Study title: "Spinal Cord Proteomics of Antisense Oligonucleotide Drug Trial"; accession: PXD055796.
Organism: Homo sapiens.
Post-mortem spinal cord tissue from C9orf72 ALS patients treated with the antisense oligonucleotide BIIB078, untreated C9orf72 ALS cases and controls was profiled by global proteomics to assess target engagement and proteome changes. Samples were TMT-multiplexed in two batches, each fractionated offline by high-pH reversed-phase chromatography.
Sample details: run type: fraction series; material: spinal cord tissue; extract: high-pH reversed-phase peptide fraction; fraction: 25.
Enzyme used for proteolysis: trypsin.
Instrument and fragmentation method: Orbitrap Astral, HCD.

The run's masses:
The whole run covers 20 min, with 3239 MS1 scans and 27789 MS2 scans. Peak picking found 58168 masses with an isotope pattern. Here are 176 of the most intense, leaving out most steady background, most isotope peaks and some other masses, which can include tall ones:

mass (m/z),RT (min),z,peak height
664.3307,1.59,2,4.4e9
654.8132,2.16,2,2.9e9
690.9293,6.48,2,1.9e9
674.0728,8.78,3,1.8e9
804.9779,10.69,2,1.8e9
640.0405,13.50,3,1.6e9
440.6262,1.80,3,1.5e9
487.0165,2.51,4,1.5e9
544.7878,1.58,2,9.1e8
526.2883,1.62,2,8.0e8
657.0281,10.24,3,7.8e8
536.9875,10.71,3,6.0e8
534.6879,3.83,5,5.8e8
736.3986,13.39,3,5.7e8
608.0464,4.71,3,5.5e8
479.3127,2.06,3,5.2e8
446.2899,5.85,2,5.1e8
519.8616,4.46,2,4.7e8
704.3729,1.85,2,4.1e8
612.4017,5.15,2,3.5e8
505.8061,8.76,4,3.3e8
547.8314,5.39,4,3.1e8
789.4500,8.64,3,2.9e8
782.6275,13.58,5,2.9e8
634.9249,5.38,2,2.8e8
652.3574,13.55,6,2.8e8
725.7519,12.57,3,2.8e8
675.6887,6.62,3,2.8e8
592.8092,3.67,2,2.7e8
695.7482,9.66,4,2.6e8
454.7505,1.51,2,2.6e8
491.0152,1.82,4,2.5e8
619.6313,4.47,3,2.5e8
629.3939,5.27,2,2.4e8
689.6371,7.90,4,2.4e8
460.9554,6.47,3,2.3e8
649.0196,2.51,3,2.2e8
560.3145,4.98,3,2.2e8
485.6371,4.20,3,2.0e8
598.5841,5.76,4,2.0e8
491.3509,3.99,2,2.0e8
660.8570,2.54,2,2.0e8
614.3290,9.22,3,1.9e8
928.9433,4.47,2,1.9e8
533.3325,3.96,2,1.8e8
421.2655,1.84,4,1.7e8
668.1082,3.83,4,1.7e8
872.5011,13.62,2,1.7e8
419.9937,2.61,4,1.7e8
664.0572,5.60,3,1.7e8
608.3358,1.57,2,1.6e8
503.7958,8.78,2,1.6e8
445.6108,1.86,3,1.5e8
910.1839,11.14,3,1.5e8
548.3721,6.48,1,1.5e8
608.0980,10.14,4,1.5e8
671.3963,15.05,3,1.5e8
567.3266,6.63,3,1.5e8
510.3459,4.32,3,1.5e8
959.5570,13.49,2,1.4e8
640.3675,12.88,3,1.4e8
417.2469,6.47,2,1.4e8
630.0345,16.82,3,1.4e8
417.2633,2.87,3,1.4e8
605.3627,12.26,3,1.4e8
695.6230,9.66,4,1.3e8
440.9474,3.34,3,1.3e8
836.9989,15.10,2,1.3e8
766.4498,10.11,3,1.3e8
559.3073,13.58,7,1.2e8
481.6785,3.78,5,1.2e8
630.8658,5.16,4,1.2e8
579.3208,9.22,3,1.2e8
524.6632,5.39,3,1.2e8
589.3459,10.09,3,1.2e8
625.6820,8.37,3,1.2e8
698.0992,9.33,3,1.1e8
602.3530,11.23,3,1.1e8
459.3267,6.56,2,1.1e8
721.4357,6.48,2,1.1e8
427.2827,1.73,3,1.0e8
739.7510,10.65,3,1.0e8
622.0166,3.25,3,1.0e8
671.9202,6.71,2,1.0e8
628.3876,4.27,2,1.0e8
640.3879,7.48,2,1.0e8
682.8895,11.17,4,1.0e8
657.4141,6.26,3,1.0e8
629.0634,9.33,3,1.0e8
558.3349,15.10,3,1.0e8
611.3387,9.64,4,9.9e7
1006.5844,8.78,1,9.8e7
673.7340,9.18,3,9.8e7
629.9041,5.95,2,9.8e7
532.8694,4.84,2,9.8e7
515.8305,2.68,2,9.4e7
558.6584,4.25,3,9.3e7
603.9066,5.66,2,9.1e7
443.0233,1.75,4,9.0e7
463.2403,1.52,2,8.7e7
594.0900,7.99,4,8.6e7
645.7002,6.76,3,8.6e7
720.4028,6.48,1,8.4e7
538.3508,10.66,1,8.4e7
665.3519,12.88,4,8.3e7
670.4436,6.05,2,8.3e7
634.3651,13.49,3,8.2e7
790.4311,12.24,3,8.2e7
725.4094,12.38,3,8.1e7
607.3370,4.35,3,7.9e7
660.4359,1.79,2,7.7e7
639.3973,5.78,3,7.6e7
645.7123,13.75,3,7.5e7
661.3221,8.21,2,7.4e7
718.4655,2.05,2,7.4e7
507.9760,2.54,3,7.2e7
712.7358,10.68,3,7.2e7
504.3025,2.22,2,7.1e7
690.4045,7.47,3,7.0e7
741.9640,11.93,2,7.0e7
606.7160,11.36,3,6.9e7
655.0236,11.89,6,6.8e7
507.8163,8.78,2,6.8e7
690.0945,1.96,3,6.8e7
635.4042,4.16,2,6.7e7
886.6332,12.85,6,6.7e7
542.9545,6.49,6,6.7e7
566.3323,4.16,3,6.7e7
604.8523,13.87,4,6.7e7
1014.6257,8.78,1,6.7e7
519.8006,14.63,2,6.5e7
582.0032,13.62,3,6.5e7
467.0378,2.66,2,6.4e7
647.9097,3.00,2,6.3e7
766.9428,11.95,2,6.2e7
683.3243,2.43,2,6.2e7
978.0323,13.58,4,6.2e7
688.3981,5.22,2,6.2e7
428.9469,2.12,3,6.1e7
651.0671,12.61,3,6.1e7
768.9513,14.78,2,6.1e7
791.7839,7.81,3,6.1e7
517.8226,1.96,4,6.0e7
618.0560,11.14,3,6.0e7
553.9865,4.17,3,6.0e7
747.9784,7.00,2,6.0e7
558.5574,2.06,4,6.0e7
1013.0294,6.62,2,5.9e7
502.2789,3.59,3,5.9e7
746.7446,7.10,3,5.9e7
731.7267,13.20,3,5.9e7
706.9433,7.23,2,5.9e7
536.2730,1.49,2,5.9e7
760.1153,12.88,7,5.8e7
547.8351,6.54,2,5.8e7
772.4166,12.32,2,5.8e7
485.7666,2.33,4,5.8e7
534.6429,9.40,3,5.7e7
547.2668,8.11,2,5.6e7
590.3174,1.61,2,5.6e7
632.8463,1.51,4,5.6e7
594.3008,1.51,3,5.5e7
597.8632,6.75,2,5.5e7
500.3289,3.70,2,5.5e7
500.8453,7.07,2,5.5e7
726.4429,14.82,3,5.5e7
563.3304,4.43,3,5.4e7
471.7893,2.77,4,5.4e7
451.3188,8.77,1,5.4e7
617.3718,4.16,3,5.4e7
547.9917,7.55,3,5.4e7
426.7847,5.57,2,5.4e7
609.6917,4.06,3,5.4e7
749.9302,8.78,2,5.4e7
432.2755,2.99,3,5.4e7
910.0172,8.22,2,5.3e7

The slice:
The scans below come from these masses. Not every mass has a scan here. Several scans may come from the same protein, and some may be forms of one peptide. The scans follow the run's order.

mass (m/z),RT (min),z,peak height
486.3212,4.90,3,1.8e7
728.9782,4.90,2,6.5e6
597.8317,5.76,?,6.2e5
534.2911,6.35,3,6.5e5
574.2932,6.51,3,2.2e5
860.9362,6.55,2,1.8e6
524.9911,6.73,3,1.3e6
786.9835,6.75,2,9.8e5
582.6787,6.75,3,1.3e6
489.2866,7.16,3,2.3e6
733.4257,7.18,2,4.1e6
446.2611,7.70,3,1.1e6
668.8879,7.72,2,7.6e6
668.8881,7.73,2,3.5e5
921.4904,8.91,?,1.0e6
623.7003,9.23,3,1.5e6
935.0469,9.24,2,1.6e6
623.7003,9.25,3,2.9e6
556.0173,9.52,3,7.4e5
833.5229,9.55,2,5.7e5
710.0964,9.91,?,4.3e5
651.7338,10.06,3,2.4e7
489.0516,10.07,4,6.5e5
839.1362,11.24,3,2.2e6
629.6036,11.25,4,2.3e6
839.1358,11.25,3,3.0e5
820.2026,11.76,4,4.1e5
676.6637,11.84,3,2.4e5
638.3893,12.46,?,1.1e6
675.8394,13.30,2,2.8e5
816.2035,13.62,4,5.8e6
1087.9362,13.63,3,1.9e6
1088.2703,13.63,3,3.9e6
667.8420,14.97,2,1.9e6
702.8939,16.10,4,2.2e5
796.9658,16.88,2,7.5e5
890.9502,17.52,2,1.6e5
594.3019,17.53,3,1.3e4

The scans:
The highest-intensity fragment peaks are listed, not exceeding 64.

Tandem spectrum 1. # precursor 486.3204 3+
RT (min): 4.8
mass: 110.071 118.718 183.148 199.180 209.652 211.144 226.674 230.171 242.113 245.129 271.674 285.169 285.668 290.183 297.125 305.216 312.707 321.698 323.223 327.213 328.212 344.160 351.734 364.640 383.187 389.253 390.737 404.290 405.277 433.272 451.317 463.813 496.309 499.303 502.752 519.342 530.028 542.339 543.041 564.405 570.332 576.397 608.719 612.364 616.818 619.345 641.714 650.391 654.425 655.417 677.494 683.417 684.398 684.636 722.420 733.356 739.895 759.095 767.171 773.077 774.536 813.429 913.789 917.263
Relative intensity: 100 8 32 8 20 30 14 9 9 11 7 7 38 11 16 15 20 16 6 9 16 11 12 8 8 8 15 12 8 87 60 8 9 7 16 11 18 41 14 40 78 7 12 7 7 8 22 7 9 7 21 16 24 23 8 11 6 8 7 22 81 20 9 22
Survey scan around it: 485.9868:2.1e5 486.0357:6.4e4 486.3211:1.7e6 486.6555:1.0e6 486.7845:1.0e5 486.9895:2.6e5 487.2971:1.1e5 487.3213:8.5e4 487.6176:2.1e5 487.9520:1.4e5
Putative IDs:
- (tmtpro)-QHLPLIK(tmtpro), 0.99
From: Fibrinogen alpha chain (FGA, P02671)
Peak assignments: 451.317 -> y1, 564.405 -> y2, 677.494 -> y3, 774.536 -> y4, 433.272 -> b1, 570.332 -> b2, 285.668 -> b2++, 683.417 -> b3, 390.737 -> b4++, 405.277 -> a1, 542.339 -> a2, 655.417 -> a3, 183.148 -> int. LP-CO, 211.144 -> int. LP, 110.071 -> Imm-H, 305.216 -> whole tag

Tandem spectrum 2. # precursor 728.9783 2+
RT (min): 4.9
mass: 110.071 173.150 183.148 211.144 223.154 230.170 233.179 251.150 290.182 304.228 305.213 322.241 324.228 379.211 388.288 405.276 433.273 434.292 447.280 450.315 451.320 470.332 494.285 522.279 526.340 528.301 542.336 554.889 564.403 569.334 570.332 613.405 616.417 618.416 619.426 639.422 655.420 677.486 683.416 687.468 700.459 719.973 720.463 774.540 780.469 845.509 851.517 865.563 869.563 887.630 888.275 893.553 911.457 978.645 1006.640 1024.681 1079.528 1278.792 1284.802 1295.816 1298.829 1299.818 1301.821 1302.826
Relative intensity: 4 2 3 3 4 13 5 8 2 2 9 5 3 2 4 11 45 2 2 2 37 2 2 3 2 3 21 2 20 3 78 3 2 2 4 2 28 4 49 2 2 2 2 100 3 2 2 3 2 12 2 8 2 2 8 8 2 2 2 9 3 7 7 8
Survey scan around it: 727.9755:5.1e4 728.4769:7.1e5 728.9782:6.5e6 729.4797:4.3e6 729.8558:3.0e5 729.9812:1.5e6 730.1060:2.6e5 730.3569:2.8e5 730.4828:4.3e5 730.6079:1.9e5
The same neutral mass as scan 1, in a different charge state and at about the same time. The peaks in common include scan 1's b1, b2, b3, y1, y2, y3 and y4.
Putative IDs:
- (tmtpro)-QHLPLIK(tmtpro), 0.99
From: Fibrinogen alpha chain (FGA, P02671)
Peak assignments: 451.320 -> y1, 564.403 -> y2, 677.486 -> y3, 774.540 -> y4, 887.630 -> y5, 1024.681 -> y6, 433.273 -> b1, 570.332 -> b2, 683.416 -> b3, 780.469 -> b4, 893.553 -> b5, 447.280 -> b5++, 1006.640 -> b6, 434.292 -> y1-NH3, 405.276 -> a1, 542.336 -> a2, 655.420 -> a3, 865.563 -> a5, 978.645 -> a6, 719.973 -> precursor-H2O++, 720.463 -> precursor-NH3++, 183.148 -> int. LP-CO, 211.144 -> int. LP, 223.154 -> int. HL-CO, 251.150 -> int. HL, 324.228 -> int. LPL, 110.071 -> Imm-H, 305.213 -> whole tag

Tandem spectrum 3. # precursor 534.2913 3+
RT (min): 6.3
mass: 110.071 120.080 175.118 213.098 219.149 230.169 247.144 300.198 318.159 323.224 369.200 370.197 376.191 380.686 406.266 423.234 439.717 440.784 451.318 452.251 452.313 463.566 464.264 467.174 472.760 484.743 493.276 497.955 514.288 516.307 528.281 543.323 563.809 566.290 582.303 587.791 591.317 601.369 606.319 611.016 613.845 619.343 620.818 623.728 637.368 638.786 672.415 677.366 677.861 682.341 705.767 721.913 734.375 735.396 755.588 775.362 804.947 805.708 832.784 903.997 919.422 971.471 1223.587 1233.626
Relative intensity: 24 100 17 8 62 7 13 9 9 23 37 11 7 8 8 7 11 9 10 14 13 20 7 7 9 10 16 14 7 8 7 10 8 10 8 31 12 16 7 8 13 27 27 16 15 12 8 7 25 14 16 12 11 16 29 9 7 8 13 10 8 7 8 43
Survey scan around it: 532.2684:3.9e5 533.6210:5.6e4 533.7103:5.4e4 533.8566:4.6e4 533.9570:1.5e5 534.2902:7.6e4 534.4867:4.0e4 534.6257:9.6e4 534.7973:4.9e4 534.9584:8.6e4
Putative IDs: no reliable match

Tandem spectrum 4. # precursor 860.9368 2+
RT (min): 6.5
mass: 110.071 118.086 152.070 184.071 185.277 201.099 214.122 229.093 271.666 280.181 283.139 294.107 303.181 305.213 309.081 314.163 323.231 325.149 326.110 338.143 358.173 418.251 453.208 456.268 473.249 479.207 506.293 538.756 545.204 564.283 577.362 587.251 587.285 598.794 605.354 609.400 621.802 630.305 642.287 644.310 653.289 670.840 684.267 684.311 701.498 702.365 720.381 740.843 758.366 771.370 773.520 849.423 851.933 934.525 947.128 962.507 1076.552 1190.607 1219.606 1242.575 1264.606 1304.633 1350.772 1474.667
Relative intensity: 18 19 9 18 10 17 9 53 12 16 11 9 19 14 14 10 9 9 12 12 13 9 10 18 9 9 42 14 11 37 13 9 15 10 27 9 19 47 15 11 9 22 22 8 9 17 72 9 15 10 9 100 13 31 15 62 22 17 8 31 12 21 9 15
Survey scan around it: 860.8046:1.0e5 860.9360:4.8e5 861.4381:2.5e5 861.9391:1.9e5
Putative IDs:
- (tmtpro)-NSVDELNNNVEAV, 0.99
From: Fibrinogen beta chain (FGB, P02675)
Peak assignments: 118.086 -> y1, 605.354 -> b3, 720.381 -> b4, 849.423 -> b5, 962.507 -> b6, 1076.552 -> b7, 1304.633 -> b9, 702.365 -> b4-H2O, 577.362 -> a3, 851.933 -> precursor-H2O++, 305.213 -> whole tag

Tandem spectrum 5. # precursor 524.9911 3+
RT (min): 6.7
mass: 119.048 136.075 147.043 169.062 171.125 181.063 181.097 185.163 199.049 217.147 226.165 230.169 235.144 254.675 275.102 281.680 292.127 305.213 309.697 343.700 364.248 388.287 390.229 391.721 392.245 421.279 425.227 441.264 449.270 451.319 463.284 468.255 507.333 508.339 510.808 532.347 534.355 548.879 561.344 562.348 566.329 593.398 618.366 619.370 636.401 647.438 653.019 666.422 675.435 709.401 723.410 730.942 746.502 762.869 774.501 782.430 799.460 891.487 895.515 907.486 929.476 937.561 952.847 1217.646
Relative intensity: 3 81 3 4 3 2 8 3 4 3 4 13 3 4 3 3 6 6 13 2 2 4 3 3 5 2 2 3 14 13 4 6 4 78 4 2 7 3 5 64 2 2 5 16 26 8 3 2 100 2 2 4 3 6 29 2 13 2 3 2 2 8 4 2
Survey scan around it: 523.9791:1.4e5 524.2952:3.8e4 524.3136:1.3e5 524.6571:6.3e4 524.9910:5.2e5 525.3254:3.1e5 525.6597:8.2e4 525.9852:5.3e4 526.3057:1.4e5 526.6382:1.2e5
Putative IDs:
- (tmtpro)-SGLLVYQGK(tmtpro), 0.99
From: NADH-cytochrome b5 reductase 3 (CYB5R3, P00387)
Peak assignments: 451.319 -> y1, 226.165 -> y1++, 508.339 -> y2, 254.675 -> y2++, 636.401 -> y3, 799.460 -> y4, 392.245 -> b1, 449.270 -> b2, 562.348 -> b3, 675.435 -> b4, 774.501 -> b5, 937.561 -> b6, 619.370 -> y3-NH3, 782.430 -> y4-NH3, 391.721 -> y4-NH3++, 441.264 -> y5-NH3++, 364.248 -> a1, 421.279 -> a2, 534.355 -> a3, 647.438 -> a4, 292.127 -> int. YQ, 136.075 -> Imm-Y, 305.213 -> whole tag

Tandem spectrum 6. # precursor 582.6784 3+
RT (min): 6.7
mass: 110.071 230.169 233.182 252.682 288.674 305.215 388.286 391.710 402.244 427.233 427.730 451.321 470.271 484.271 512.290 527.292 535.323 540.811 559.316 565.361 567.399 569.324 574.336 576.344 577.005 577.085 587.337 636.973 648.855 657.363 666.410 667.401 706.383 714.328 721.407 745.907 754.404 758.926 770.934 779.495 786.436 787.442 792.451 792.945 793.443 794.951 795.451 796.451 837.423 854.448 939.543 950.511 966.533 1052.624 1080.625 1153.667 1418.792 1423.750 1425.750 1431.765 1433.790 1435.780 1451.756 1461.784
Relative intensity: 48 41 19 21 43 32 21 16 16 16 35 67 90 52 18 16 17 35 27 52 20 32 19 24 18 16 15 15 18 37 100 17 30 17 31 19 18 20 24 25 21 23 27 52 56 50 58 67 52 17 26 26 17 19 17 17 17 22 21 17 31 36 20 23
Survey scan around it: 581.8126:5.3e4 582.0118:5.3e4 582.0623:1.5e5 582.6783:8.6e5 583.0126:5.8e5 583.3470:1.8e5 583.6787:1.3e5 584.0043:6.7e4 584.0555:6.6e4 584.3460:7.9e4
Putative IDs:
- (tmtpro)-RDFMLITNK(tmtpro), 0.99
From: Protein Churchill (CHURC1, Q8WUH1)
Peak assignments: 451.321 -> y1, 565.361 -> y2, 666.410 -> y3, 779.495 -> y4, 576.344 -> b2, 288.674 -> b2++, 854.448 -> b4, 427.730 -> b4++, 484.271 -> b5++, 1080.625 -> b6, 540.811 -> b6++, 1153.667 -> y7-NH3, 559.316 -> b2-NH3, 706.383 -> b3-NH3, 837.423 -> b4-NH3, 950.511 -> b5-NH3, 1052.624 -> a6, 577.005 -> precursor-NH3+++, 305.215 -> whole tag

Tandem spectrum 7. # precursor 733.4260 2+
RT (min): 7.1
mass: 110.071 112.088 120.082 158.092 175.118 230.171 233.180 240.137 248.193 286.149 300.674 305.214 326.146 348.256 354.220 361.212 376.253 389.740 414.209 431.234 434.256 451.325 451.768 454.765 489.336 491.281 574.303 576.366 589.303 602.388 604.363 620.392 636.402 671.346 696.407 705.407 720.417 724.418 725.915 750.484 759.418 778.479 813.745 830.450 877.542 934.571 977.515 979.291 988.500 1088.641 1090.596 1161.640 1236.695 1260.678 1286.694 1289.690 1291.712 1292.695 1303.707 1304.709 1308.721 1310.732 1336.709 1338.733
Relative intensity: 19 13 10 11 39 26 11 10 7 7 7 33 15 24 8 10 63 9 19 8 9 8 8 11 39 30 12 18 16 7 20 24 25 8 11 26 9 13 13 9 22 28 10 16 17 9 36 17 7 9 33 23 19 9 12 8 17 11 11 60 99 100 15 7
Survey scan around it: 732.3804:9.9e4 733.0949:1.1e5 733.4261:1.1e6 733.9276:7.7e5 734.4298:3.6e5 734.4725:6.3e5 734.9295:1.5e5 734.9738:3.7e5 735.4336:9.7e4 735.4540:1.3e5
Putative IDs:
- (tmtpro)-ALFAAVGTAGQR, 0.99
From: Alpha-aminoadipic semialdehyde dehydrogenase (ALDH7A1, P49419)
Peak assignments: 175.118 -> y1, 431.234 -> y4, 589.303 -> y6, 759.418 -> y8, 830.450 -> y9, 977.515 -> y10, 1090.596 -> y11, 376.253 -> b1, 489.336 -> b2, 636.402 -> b3, 778.479 -> b5, 877.542 -> b6, 934.571 -> b7, 1291.712 -> b11, 158.092 -> y1-NH3, 286.149 -> y2-NH3, 414.209 -> y4-NH3, 671.346 -> y7-NH3, 1088.641 -> b9-H2O, 348.256 -> a1, 750.484 -> a5, 724.418 -> precursor-H2O++, 112.088 -> Imm-R-NH3, 120.082 -> Imm-F, 305.214 -> whole tag

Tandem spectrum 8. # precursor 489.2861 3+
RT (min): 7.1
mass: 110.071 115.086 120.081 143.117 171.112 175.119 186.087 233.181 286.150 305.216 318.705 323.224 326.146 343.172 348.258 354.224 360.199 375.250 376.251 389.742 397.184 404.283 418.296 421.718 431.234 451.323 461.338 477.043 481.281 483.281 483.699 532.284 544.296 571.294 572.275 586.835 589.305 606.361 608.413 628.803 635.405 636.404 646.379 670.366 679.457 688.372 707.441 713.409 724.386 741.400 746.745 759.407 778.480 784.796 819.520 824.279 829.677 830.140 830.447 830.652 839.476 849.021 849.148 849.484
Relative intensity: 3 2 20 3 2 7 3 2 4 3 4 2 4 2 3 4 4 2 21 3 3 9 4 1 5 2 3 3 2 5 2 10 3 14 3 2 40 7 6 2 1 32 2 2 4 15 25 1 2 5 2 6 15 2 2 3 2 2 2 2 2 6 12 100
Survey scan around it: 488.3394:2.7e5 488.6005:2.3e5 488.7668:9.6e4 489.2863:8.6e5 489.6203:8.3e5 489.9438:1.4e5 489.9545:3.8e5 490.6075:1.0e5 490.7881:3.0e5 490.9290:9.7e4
Same neutral mass as scan 7, in a different charge state and at about the same time. Recurring here: scan 7's b1, b3, b5, y1, y4, y6, y8 and y9.
Putative IDs:
- (tmtpro)-ALFAAVGTAGQR, 0.99
From: Alpha-aminoadipic semialdehyde dehydrogenase (ALDH7A1, P49419)
Peak assignments: 175.119 -> y1, 360.199 -> y3, 431.234 -> y4, 532.284 -> y5, 589.305 -> y6, 688.372 -> y7, 759.407 -> y8, 830.447 -> y9, 376.251 -> b1, 636.404 -> b3, 707.441 -> b4, 778.480 -> b5, 286.150 -> y2-NH3, 343.172 -> y3-NH3, 571.294 -> y6-H2O, 572.275 -> y6-NH3, 670.366 -> y7-H2O, 741.400 -> y8-H2O, 348.258 -> a1, 461.338 -> a2, 608.413 -> a3, 483.281 -> precursor-H2O+++, 143.117 -> int. AV-CO, 171.112 -> int. AV, 186.087 -> int. GQ, 120.081 -> Imm-F, 305.216 -> whole tag

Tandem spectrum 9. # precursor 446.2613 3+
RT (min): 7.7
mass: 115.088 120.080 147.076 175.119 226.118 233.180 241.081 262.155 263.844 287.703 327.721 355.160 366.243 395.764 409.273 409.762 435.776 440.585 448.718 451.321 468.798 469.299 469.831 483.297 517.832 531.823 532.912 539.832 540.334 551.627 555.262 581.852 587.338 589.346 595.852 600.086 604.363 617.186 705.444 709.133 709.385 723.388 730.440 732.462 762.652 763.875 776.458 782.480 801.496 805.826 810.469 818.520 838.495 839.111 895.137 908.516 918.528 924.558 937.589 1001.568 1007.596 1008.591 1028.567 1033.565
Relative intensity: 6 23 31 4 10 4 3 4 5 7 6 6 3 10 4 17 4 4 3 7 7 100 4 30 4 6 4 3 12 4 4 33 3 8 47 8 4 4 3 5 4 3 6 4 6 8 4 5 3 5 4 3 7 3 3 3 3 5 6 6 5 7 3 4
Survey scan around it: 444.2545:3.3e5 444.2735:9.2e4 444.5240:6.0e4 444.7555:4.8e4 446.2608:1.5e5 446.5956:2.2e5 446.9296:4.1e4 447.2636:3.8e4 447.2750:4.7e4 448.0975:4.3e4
Putative IDs:
- (tmtpro)-IRPFFPQQ, 0.95
From: Fibrinogen beta chain (FGB, P02675)
Peak assignments: 147.076 -> y1, 287.703 -> b2++, 818.520 -> b4, 409.762 -> b4++, 483.297 -> b5++, 531.823 -> b6++, 595.852 -> b7++, 355.160 -> y3-NH3, 801.496 -> b4-NH3, 587.338 -> b7-NH3++, 440.585 -> precursor-NH3+++, 120.080 -> Imm-F

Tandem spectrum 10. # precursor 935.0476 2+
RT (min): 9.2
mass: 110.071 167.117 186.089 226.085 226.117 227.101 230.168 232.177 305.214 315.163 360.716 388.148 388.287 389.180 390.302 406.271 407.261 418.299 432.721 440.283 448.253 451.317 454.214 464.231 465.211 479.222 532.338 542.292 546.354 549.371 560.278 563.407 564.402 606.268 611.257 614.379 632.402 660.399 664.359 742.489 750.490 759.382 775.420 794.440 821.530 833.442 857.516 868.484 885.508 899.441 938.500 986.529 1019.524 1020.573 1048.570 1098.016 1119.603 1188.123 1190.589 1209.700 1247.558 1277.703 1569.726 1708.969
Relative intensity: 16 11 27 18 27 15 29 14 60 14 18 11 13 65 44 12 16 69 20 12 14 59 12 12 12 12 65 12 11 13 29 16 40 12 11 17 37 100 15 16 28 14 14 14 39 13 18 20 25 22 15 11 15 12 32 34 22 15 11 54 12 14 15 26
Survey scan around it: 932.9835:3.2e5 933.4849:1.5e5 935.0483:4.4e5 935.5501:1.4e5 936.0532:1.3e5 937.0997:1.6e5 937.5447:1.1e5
Putative IDs:
- (tmtpro)-INQPQYAWLK(tmtpro), 0.99
From: Alpha-aminoadipic semialdehyde dehydrogenase (ALDH7A1, P49419)
Peak assignments: 451.317 -> y1, 564.402 -> y2, 750.490 -> y3, 821.530 -> y4, 1209.700 -> y7, 418.299 -> b1, 532.338 -> b2, 660.399 -> b3, 885.508 -> b5, 1048.570 -> b6, 1119.603 -> b7, 868.484 -> b5-NH3, 390.302 -> a1, 632.402 -> a3, 857.516 -> a5, 1020.573 -> a6, 226.117 -> int. QP, 389.180 -> int. PQY, 759.382 -> int. PQYAWL, 305.214 -> whole tag

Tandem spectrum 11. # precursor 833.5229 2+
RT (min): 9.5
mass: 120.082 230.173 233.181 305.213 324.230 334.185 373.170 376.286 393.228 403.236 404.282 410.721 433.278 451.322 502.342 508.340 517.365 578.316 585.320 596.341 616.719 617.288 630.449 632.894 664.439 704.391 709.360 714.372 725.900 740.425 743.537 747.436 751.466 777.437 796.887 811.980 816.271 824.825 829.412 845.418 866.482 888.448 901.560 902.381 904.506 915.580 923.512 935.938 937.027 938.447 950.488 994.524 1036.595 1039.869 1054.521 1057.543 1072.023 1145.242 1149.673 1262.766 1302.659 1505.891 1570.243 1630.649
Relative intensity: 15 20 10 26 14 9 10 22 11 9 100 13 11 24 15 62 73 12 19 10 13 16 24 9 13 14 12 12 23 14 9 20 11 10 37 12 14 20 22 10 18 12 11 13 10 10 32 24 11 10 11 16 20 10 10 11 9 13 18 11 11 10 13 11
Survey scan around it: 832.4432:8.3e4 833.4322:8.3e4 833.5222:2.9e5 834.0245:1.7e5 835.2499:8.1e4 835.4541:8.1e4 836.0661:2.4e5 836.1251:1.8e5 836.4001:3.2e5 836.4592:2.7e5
Putative IDs:
- (tmtpro)-VIILGDSGVGK(tmtpro), 0.99
From: Ras-related protein Rab-7a (RAB7A, P51149)
Peak assignments: 451.322 -> y1, 508.340 -> y2, 664.439 -> y4, 751.466 -> y5, 866.482 -> y6, 923.512 -> y7, 1036.595 -> y8, 1149.673 -> y9, 1262.766 -> y10, 404.282 -> b1, 517.365 -> b2, 630.449 -> b3, 743.537 -> b4, 915.580 -> b6, 376.286 -> a1, 373.170 -> int. LGDS, 305.213 -> whole tag

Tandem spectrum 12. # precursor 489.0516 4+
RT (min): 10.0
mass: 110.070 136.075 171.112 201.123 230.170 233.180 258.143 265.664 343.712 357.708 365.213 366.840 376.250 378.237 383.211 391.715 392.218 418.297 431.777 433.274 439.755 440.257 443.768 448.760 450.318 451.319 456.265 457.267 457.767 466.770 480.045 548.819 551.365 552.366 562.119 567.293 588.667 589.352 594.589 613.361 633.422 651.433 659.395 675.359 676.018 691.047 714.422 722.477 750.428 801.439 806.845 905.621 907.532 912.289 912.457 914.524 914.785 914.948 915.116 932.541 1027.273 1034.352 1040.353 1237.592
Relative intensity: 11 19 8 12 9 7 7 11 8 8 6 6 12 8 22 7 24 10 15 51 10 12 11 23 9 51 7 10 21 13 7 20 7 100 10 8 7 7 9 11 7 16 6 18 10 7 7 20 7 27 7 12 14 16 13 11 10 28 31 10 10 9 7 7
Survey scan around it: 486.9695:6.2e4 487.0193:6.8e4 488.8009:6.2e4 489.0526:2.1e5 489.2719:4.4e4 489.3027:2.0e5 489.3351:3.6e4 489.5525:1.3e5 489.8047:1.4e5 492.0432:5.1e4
Putative IDs:
- (tmtpro)-GAPTTSLISVAVTK(tmtpro), 0.90
From: Alpha-aminoadipic semialdehyde dehydrogenase (ALDH7A1, P49419)
Peak assignments: 451.319 -> y1, 552.366 -> y2, 651.433 -> y3, 722.477 -> y4, 433.274 -> b2, 932.541 -> b7, 633.422 -> y3-H2O, 613.361 -> b4-H2O, 714.422 -> b5-H2O, 801.439 -> b6-H2O, 914.524 -> b7-H2O, 258.143 -> int. SVA

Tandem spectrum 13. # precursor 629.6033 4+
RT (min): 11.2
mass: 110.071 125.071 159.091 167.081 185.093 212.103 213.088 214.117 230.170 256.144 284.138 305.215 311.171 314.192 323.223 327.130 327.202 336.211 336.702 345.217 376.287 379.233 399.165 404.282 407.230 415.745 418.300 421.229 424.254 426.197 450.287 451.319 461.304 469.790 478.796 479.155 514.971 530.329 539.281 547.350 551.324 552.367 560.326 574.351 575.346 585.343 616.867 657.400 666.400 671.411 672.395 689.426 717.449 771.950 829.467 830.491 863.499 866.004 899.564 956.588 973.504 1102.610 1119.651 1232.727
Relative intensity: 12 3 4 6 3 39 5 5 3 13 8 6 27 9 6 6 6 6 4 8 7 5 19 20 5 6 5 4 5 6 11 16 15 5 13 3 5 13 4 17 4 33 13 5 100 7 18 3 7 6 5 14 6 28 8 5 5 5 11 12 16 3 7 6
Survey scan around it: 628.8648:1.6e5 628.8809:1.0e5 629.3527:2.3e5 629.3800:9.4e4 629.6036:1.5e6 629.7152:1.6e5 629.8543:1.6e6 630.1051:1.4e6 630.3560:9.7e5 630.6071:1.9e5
Putative IDs:
- (tmtpro)-VGNPWDPNVLYGPLHTK(tmtpro), 0.99
From: Alpha-aminoadipic semialdehyde dehydrogenase (ALDH7A1, P49419)
Peak assignments: 451.319 -> y1, 552.367 -> y2, 689.426 -> y3, 345.217 -> y3++, 899.564 -> y5, 450.287 -> y5++, 956.588 -> y6, 478.796 -> y6++, 1119.651 -> y7, 560.326 -> y7++, 1232.727 -> y8, 616.867 -> y8++, 666.400 -> y9++, 771.950 -> y11++, 514.971 -> y11+++, 829.467 -> y12++, 404.282 -> b1, 461.304 -> b2, 575.346 -> b3, 672.395 -> b4, 973.504 -> b6, 671.411 -> y3-H2O, 336.211 -> y3-H2O++, 336.702 -> y3-NH3++, 469.790 -> y6-H2O++, 1102.610 -> y7-NH3, 551.324 -> y7-H2O++, 657.400 -> y9-H2O++, 376.287 -> a1, 547.350 -> a3, 185.093 -> int. DP-CO, 212.103 -> int. NP, 213.088 -> int. DP, 214.117 -> int. NV, 256.144 -> int. PW-CO, 284.138 -> int. PW, 311.171 -> int. PNV, 327.130 -> int. DPN, 327.202 -> int. NVL, 399.165 -> int. PWD, 424.254 -> int. PNVL, 426.197 -> int. DPNV, 110.071 -> Imm-H, 159.091 -> Imm-W, 305.215 -> whole tag

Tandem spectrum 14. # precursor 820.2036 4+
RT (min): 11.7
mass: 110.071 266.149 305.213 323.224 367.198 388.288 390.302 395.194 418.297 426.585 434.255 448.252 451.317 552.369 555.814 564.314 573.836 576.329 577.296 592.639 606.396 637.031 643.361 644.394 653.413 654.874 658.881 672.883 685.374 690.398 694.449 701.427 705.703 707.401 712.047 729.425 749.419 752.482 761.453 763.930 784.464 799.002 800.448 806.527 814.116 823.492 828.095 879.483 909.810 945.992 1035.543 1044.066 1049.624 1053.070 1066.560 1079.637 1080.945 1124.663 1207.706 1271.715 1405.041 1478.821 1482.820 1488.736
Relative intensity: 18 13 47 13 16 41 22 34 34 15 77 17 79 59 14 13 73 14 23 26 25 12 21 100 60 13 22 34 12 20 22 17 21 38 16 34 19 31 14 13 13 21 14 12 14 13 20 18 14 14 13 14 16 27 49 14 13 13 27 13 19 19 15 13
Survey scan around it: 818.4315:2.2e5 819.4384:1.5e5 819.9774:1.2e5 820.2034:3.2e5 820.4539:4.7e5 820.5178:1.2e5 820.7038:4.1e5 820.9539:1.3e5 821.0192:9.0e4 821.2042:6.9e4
Putative IDs:
- (tmtpro)-EPLPPIQQHIWNM(ox)LNPPAEVTTK(tmtpro), 0.99
From: X-ray repair cross-complementing protein 5 (XRCC5, P13010)
Peak assignments: 451.317 -> y1, 552.369 -> y2, 653.413 -> y3, 752.482 -> y4, 1049.624 -> y7, 573.836 -> y8++, 434.255 -> b1, 644.394 -> b3, 1079.637 -> b7, 1207.706 -> b8, 672.883 -> b9++, 729.425 -> b10++, 879.483 -> b12++, 1066.560 -> b15++, 266.149 -> int. PPA, 395.194 -> int. PPAE, 564.314 -> int. PPIQQ, 110.071 -> Imm-H, 305.213 -> whole tag

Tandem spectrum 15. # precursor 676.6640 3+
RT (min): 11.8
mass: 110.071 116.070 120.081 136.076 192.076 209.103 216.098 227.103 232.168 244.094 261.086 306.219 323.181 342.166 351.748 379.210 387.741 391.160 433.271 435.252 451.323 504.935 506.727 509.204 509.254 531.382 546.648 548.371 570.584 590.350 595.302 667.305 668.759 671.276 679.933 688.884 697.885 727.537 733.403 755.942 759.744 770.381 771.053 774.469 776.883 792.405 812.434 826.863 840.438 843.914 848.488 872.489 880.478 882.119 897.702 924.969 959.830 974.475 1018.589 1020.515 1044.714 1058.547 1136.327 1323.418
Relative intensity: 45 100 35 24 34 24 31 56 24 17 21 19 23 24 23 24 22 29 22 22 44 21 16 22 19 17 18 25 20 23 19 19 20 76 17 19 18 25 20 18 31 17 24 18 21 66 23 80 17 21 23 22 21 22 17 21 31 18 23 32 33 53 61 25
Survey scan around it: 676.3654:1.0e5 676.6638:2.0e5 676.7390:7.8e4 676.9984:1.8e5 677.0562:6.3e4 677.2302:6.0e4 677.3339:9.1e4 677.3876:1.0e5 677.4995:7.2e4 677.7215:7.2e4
Putative IDs:
- (tmtpro)-QETEVELYNEFPEP, 0.60
- anything else, 0.40
From: Ras-related protein Rab-7a (RAB7A, P51149), if the peptide is right
Peak assignments: 116.070 -> y1, 342.166 -> y3, 433.271 -> b1, 792.405 -> b4, 1020.515 -> b6, 227.103 -> y2-H2O, 120.081 -> Imm-F, 136.076 -> Imm-Y

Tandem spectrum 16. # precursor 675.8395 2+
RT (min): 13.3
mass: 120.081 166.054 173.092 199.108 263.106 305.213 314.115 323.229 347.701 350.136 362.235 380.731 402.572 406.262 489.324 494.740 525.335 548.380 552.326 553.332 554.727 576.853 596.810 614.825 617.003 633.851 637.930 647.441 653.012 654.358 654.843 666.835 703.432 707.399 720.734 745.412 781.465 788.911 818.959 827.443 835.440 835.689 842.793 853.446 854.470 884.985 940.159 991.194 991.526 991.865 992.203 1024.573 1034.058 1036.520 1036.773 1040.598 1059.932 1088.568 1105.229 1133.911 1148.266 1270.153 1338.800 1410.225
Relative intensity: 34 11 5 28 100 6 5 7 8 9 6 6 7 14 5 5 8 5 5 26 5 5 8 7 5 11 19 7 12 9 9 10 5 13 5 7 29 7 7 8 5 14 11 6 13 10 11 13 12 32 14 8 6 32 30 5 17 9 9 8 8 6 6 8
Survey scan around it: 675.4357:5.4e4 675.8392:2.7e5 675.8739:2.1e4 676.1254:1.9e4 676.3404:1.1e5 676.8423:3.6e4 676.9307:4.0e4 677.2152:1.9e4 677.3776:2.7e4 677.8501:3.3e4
Putative IDs:
- (tmtpro)-TFPGFFSPM(ox), 0.98
From: Fibrinogen alpha chain (FGA, P02671)
Peak assignments: 166.054 -> y1, 263.106 -> y2, 350.136 -> y3, 406.262 -> b1, 553.332 -> b2, 707.399 -> b4, 854.470 -> b5, 1088.568 -> b7, 199.108 -> y2-CH4SO, 525.335 -> a2, 666.835 -> precursor-H2O++, 120.081 -> Imm-F, 305.213 -> whole tag

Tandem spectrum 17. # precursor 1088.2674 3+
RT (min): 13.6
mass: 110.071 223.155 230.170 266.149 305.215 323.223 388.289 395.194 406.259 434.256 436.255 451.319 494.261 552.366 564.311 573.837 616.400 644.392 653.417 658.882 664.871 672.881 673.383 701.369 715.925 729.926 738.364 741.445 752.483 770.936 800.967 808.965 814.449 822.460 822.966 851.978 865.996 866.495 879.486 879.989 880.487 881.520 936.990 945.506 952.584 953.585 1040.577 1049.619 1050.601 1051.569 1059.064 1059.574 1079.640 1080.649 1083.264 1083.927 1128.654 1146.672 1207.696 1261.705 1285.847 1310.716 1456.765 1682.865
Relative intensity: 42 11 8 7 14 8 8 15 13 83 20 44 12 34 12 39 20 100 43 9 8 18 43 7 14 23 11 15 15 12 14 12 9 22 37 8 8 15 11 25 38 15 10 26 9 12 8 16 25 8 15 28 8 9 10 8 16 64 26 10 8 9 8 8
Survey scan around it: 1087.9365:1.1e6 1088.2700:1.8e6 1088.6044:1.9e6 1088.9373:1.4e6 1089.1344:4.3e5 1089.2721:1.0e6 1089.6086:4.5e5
Compared with scan 14, the neutral mass is about 15.00 Da lighter. Recurring here: scan 14's b9++, b12++, y1, y2, y3, y4, y7 and y8++. Shifted by that mass, divided by the ion's charge: scan 14's b15++ to 1059.064.
Putative IDs:
- (tmtpro)-EPLPPIQQHIWNMLN(deam)PPAEVTTK(tmtpro), 0.65
- (tmtpro)-EPLPPIQQHIWN(deam)MLNPPAEVTTK(tmtpro), 0.25
Localization is not certain.
From: X-ray repair cross-complementing protein 5 (XRCC5, P13010)
Peak assignments, taking the likeliest candidate: 451.319 -> y1, 552.366 -> y2, 653.417 -> y3, 752.483 -> y4, 881.520 -> y5, 1049.619 -> y7, 1146.672 -> y8, 573.837 -> y8++, 1261.705 -> y9, 434.256 -> b1, 644.392 -> b3, 741.445 -> b4, 1079.640 -> b7, 1207.696 -> b8, 672.881 -> b9++, 822.460 -> b11++, 879.486 -> b12++, 1059.064 -> b15++, 1128.654 -> y8-H2O, 406.259 -> a1, 616.400 -> a3, 266.149 -> int. PPA, 395.194 -> int. PPAE, 436.255 -> int. PPIQ, 494.261 -> int. PPAEV, 564.311 -> int. PPIQQ, 701.369 -> int. PPIQQH, 110.071 -> Imm-H, 305.215 -> whole tag, 822.966 -> b11++ isotope, 1059.574 -> b15++ isotope, 1080.649 -> b7 isotope

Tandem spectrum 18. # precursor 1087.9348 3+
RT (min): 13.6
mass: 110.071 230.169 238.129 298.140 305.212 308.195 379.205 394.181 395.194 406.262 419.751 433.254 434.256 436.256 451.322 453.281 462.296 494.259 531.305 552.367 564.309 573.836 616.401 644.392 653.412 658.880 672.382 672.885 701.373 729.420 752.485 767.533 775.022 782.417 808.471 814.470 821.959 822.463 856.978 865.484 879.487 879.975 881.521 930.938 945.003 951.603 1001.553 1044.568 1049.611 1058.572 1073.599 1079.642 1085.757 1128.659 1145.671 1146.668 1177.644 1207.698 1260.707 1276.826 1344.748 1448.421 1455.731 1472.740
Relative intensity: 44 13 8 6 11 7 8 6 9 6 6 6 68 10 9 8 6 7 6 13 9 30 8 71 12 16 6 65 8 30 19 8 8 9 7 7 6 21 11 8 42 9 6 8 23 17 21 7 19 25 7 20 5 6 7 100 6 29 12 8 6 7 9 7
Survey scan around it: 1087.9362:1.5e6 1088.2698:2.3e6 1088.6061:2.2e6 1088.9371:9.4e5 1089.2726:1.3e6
Against scan 14, the neutral mass is about 16.00 Da lighter. The peaks in common include scan 14's b10++, b12++, y1, y2, y3, y4, y7 and y8++. Moved by the same mass, divided by the ion's charge: scan 14's b15++ to 1058.572.
Putative IDs:
- (tmtpro)-EPLPPIQQHIWNMLNPPAEVTTK(tmtpro), 0.99
From: X-ray repair cross-complementing protein 5 (XRCC5, P13010)
Peak assignments: 451.322 -> y1, 552.367 -> y2, 653.412 -> y3, 752.485 -> y4, 881.521 -> y5, 1049.611 -> y7, 1146.668 -> y8, 573.836 -> y8++, 1260.707 -> y9, 434.256 -> b1, 531.305 -> b2, 644.392 -> b3, 1079.642 -> b7, 1207.698 -> b8, 1344.748 -> b9, 672.885 -> b9++, 729.420 -> b10++, 822.463 -> b11++, 879.487 -> b12++, 945.003 -> b13++, 1001.553 -> b14++, 1058.572 -> b15++, 1128.659 -> y8-H2O, 406.262 -> a1, 616.401 -> a3, 298.140 -> int. PAE, 308.195 -> int. PLP, 379.205 -> int. QHI, 394.181 -> int. QQH, 395.194 -> int. PPAE, 436.256 -> int. PPIQ, 494.259 -> int. PPAEV, 564.309 -> int. PPIQQ, 701.373 -> int. PPIQQH, 110.071 -> Imm-H, 305.212 -> whole tag

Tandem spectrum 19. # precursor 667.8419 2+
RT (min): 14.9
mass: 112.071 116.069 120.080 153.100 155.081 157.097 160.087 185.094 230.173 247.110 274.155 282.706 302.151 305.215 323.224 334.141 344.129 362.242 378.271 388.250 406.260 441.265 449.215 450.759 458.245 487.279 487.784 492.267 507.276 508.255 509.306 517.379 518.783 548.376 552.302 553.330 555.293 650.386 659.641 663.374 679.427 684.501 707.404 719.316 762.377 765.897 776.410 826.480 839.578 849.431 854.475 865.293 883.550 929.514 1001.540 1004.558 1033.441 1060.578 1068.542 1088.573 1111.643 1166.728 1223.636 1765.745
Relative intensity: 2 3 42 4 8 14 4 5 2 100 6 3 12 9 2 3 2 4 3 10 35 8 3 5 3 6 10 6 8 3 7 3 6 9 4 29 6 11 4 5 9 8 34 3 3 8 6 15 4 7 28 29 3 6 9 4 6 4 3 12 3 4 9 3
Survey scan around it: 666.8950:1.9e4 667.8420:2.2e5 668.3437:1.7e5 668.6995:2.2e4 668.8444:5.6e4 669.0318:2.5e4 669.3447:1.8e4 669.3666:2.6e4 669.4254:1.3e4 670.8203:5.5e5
Relative to scan 16, the neutral mass is about 16.00 Da lighter. Recurring here: that scan's b1, b2, b4, b5 and b7. Shifted by that mass: scan 16's y2 to 247.110, y3 to 334.141.
Putative IDs:
- (tmtpro)-TFPGFFSPM, 0.99
From: Fibrinogen alpha chain (FGA, P02671)
Peak assignments: 247.110 -> y2, 334.141 -> y3, 406.260 -> b1, 553.330 -> b2, 650.386 -> b3, 707.404 -> b4, 854.475 -> b5, 1001.540 -> b6, 1088.573 -> b7, 378.271 -> a1, 826.480 -> a5, 1060.578 -> a7, 155.081 -> int. PG, 157.097 -> int. SP-CO, 185.094 -> int. SP, 302.151 -> int. FPG, 449.215 -> int. FPGF, 120.080 -> Imm-F, 305.215 -> whole tag

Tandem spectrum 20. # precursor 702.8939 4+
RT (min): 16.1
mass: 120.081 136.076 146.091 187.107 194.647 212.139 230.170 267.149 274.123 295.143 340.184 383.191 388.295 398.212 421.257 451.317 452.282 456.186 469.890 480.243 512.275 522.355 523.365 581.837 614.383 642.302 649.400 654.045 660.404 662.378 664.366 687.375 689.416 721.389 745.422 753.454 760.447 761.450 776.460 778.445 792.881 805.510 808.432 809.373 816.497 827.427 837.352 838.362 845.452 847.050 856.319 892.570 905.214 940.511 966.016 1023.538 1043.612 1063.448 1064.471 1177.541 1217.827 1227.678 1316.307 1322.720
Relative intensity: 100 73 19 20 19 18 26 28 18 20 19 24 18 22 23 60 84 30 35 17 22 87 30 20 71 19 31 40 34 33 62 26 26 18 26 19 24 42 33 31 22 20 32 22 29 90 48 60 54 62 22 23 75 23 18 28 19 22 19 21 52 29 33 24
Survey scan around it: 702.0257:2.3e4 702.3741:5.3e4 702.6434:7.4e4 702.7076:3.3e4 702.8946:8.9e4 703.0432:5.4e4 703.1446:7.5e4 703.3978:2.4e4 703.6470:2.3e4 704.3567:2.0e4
Putative IDs:
- (tmtpro)-FPDYLTVSPPIGDLQVFYK(tmtpro) via the M+1 peak, 0.90
From: Arginine--tRNA ligase, cytoplasmic (RARS1, P54136)
Peak assignments: 451.317 -> y1, 614.383 -> y2, 761.450 -> y3, 452.282 -> b1, 664.366 -> b3, 827.427 -> b4, 940.511 -> b5, 1023.538 -> b6-H2O, 383.191 -> int. PIGD, 480.243 -> int. PPIGD, 120.081 -> Imm-F, 136.076 -> Imm-Y

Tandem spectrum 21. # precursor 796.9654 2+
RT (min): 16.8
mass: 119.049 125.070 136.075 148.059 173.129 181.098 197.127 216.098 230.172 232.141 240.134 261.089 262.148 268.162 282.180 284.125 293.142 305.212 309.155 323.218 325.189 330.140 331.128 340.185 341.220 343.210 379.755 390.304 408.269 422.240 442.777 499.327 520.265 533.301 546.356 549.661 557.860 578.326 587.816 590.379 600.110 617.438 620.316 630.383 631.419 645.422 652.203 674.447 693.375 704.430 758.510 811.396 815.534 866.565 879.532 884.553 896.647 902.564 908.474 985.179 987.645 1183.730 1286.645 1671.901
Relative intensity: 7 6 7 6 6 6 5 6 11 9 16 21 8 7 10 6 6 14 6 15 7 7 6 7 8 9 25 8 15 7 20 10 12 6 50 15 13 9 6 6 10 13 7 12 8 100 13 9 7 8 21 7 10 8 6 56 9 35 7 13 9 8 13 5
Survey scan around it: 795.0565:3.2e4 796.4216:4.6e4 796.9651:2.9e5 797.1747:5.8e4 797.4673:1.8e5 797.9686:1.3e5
Putative IDs:
- (tmtpro)-IQVLGSLVSLEM, 0.75
- anything else, 0.25
From: Alpha-aminoadipic semialdehyde dehydrogenase (ALDH7A1, P49419), if the peptide is right
Peak assignments: 546.356 -> b2, 645.422 -> b3, 758.510 -> b4, 815.534 -> b5, 902.564 -> b6, 261.089 -> y2-H2O, 884.553 -> b6-H2O, 1183.730 -> b9-H2O, 390.304 -> a1, 617.438 -> a3, 341.220 -> int. QVL, 305.212 -> whole tag

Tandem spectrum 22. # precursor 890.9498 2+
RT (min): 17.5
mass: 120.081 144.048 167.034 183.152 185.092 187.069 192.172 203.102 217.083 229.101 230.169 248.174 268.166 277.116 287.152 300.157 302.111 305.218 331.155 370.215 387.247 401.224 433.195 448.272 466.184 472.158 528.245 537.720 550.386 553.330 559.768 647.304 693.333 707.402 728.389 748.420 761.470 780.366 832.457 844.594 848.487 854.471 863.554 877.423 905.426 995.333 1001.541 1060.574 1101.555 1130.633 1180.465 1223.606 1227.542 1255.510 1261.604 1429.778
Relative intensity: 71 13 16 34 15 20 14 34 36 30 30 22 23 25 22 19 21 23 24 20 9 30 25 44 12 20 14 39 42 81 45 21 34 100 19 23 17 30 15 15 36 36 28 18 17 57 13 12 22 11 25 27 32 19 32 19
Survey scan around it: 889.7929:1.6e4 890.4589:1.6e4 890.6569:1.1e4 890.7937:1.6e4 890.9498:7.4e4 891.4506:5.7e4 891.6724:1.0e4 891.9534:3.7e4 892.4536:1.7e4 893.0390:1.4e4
Compared with scan 19, the neutral mass is about 446.22 Da heavier. Shared peaks include scan 19's b2, b4, b5 and b6. Moved by the same mass: that scan's y2 to 693.333 (y6 here), y3 to 780.366 (y7 here).
Putative IDs:
- (tmtpro)-TFPGFFSPMLGEF, 0.99
From: Fibrinogen alpha chain (FGA, P02671)
Peak assignments: 693.333 -> y6, 780.366 -> y7, 553.330 -> b2, 707.402 -> b4, 854.471 -> b5, 1001.541 -> b6, 1429.778 -> b10, 277.116 -> y2-H2O, 300.157 -> int. LGE, 528.245 -> int. PMLGE, 120.081 -> Imm-F

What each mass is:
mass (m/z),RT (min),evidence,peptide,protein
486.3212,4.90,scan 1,(tmtpro)-QHLPLIK(tmtpro),FGA
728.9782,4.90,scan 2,(tmtpro)-QHLPLIK(tmtpro),FGA
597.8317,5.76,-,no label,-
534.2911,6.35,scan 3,no label,-
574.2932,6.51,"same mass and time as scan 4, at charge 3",(tmtpro)-NSVDELNNNVEAV,FGB
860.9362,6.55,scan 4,(tmtpro)-NSVDELNNNVEAV,FGB
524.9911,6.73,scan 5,(tmtpro)-SGLLVYQGK(tmtpro),CYB5R3
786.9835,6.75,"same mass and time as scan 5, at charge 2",(tmtpro)-SGLLVYQGK(tmtpro),CYB5R3
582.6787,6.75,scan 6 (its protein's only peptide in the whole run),(tmtpro)-RDFMLITNK(tmtpro),CHURC1 (rests on one peptide)
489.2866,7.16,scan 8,(tmtpro)-ALFAAVGTAGQR,ALDH7A1
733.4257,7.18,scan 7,(tmtpro)-ALFAAVGTAGQR,ALDH7A1
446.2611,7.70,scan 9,(tmtpro)-IRPFFPQQ,FGB
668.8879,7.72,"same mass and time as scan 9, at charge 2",(tmtpro)-IRPFFPQQ,FGB
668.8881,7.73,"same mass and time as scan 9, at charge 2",(tmtpro)-IRPFFPQQ,FGB
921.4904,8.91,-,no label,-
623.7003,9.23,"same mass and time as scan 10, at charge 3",(tmtpro)-INQPQYAWLK(tmtpro),ALDH7A1
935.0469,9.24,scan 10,(tmtpro)-INQPQYAWLK(tmtpro),ALDH7A1
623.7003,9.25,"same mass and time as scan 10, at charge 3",(tmtpro)-INQPQYAWLK(tmtpro),ALDH7A1
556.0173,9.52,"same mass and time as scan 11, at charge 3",(tmtpro)-VIILGDSGVGK(tmtpro),RAB7A
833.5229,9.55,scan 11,(tmtpro)-VIILGDSGVGK(tmtpro),RAB7A
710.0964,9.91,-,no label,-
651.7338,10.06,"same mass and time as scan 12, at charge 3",(tmtpro)-GAPTTSLISVAVTK(tmtpro),ALDH7A1
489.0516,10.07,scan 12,(tmtpro)-GAPTTSLISVAVTK(tmtpro),ALDH7A1
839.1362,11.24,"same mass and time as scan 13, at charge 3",(tmtpro)-VGNPWDPNVLYGPLHTK(tmtpro),ALDH7A1
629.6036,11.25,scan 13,(tmtpro)-VGNPWDPNVLYGPLHTK(tmtpro),ALDH7A1
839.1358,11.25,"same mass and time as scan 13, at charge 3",(tmtpro)-VGNPWDPNVLYGPLHTK(tmtpro),ALDH7A1
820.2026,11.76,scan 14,(tmtpro)-EPLPPIQQHIWNM(ox)LNPPAEVTTK(tmtpro),XRCC5
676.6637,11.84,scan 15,(tmtpro)-QETEVELYNEFPEP (uncertain),"RAB7A, if the peptide is right"
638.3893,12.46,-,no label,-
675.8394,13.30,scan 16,(tmtpro)-TFPGFFSPM(ox),FGA
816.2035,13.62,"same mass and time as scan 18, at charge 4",(tmtpro)-EPLPPIQQHIWNMLNPPAEVTTK(tmtpro),XRCC5
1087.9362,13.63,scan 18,(tmtpro)-EPLPPIQQHIWNMLNPPAEVTTK(tmtpro),XRCC5
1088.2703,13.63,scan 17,(tmtpro)-EPLPPIQQHIWNMLN(deam)PPAEVTTK(tmtpro) (site uncertain),XRCC5
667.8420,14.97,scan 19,(tmtpro)-TFPGFFSPM,FGA
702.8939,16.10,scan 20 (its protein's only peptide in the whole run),(tmtpro)-FPDYLTVSPPIGDLQVFYK(tmtpro) via the M+1 peak,RARS1 (rests on one peptide)
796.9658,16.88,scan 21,(tmtpro)-IQVLGSLVSLEM (uncertain),"ALDH7A1, if the peptide is right"
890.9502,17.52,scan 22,(tmtpro)-TFPGFFSPMLGEF,FGA
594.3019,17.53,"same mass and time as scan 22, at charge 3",(tmtpro)-TFPGFFSPMLGEF,FGA

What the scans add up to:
- Scans 1, 2, 16, 19 and 22: 3 peptides of Fibrinogen alpha chain (FGA, P02671). These scans cover residues 219-225 and 528-540 of its 866 residues.
- Scans 4 and 9: 2 peptides of Fibrinogen beta chain (FGB, P02675). These scans cover residues 125-137 and 484-491 of its 491 residues.
- Scans 7, 8, 10, 12 and 13: 4 peptides of Alpha-aminoadipic semialdehyde dehydrogenase (ALDH7A1, P49419). These scans cover residues 34-43, 219-232, 318-329 and 359-375 of its 539 residues. Scan 21 may belong here too.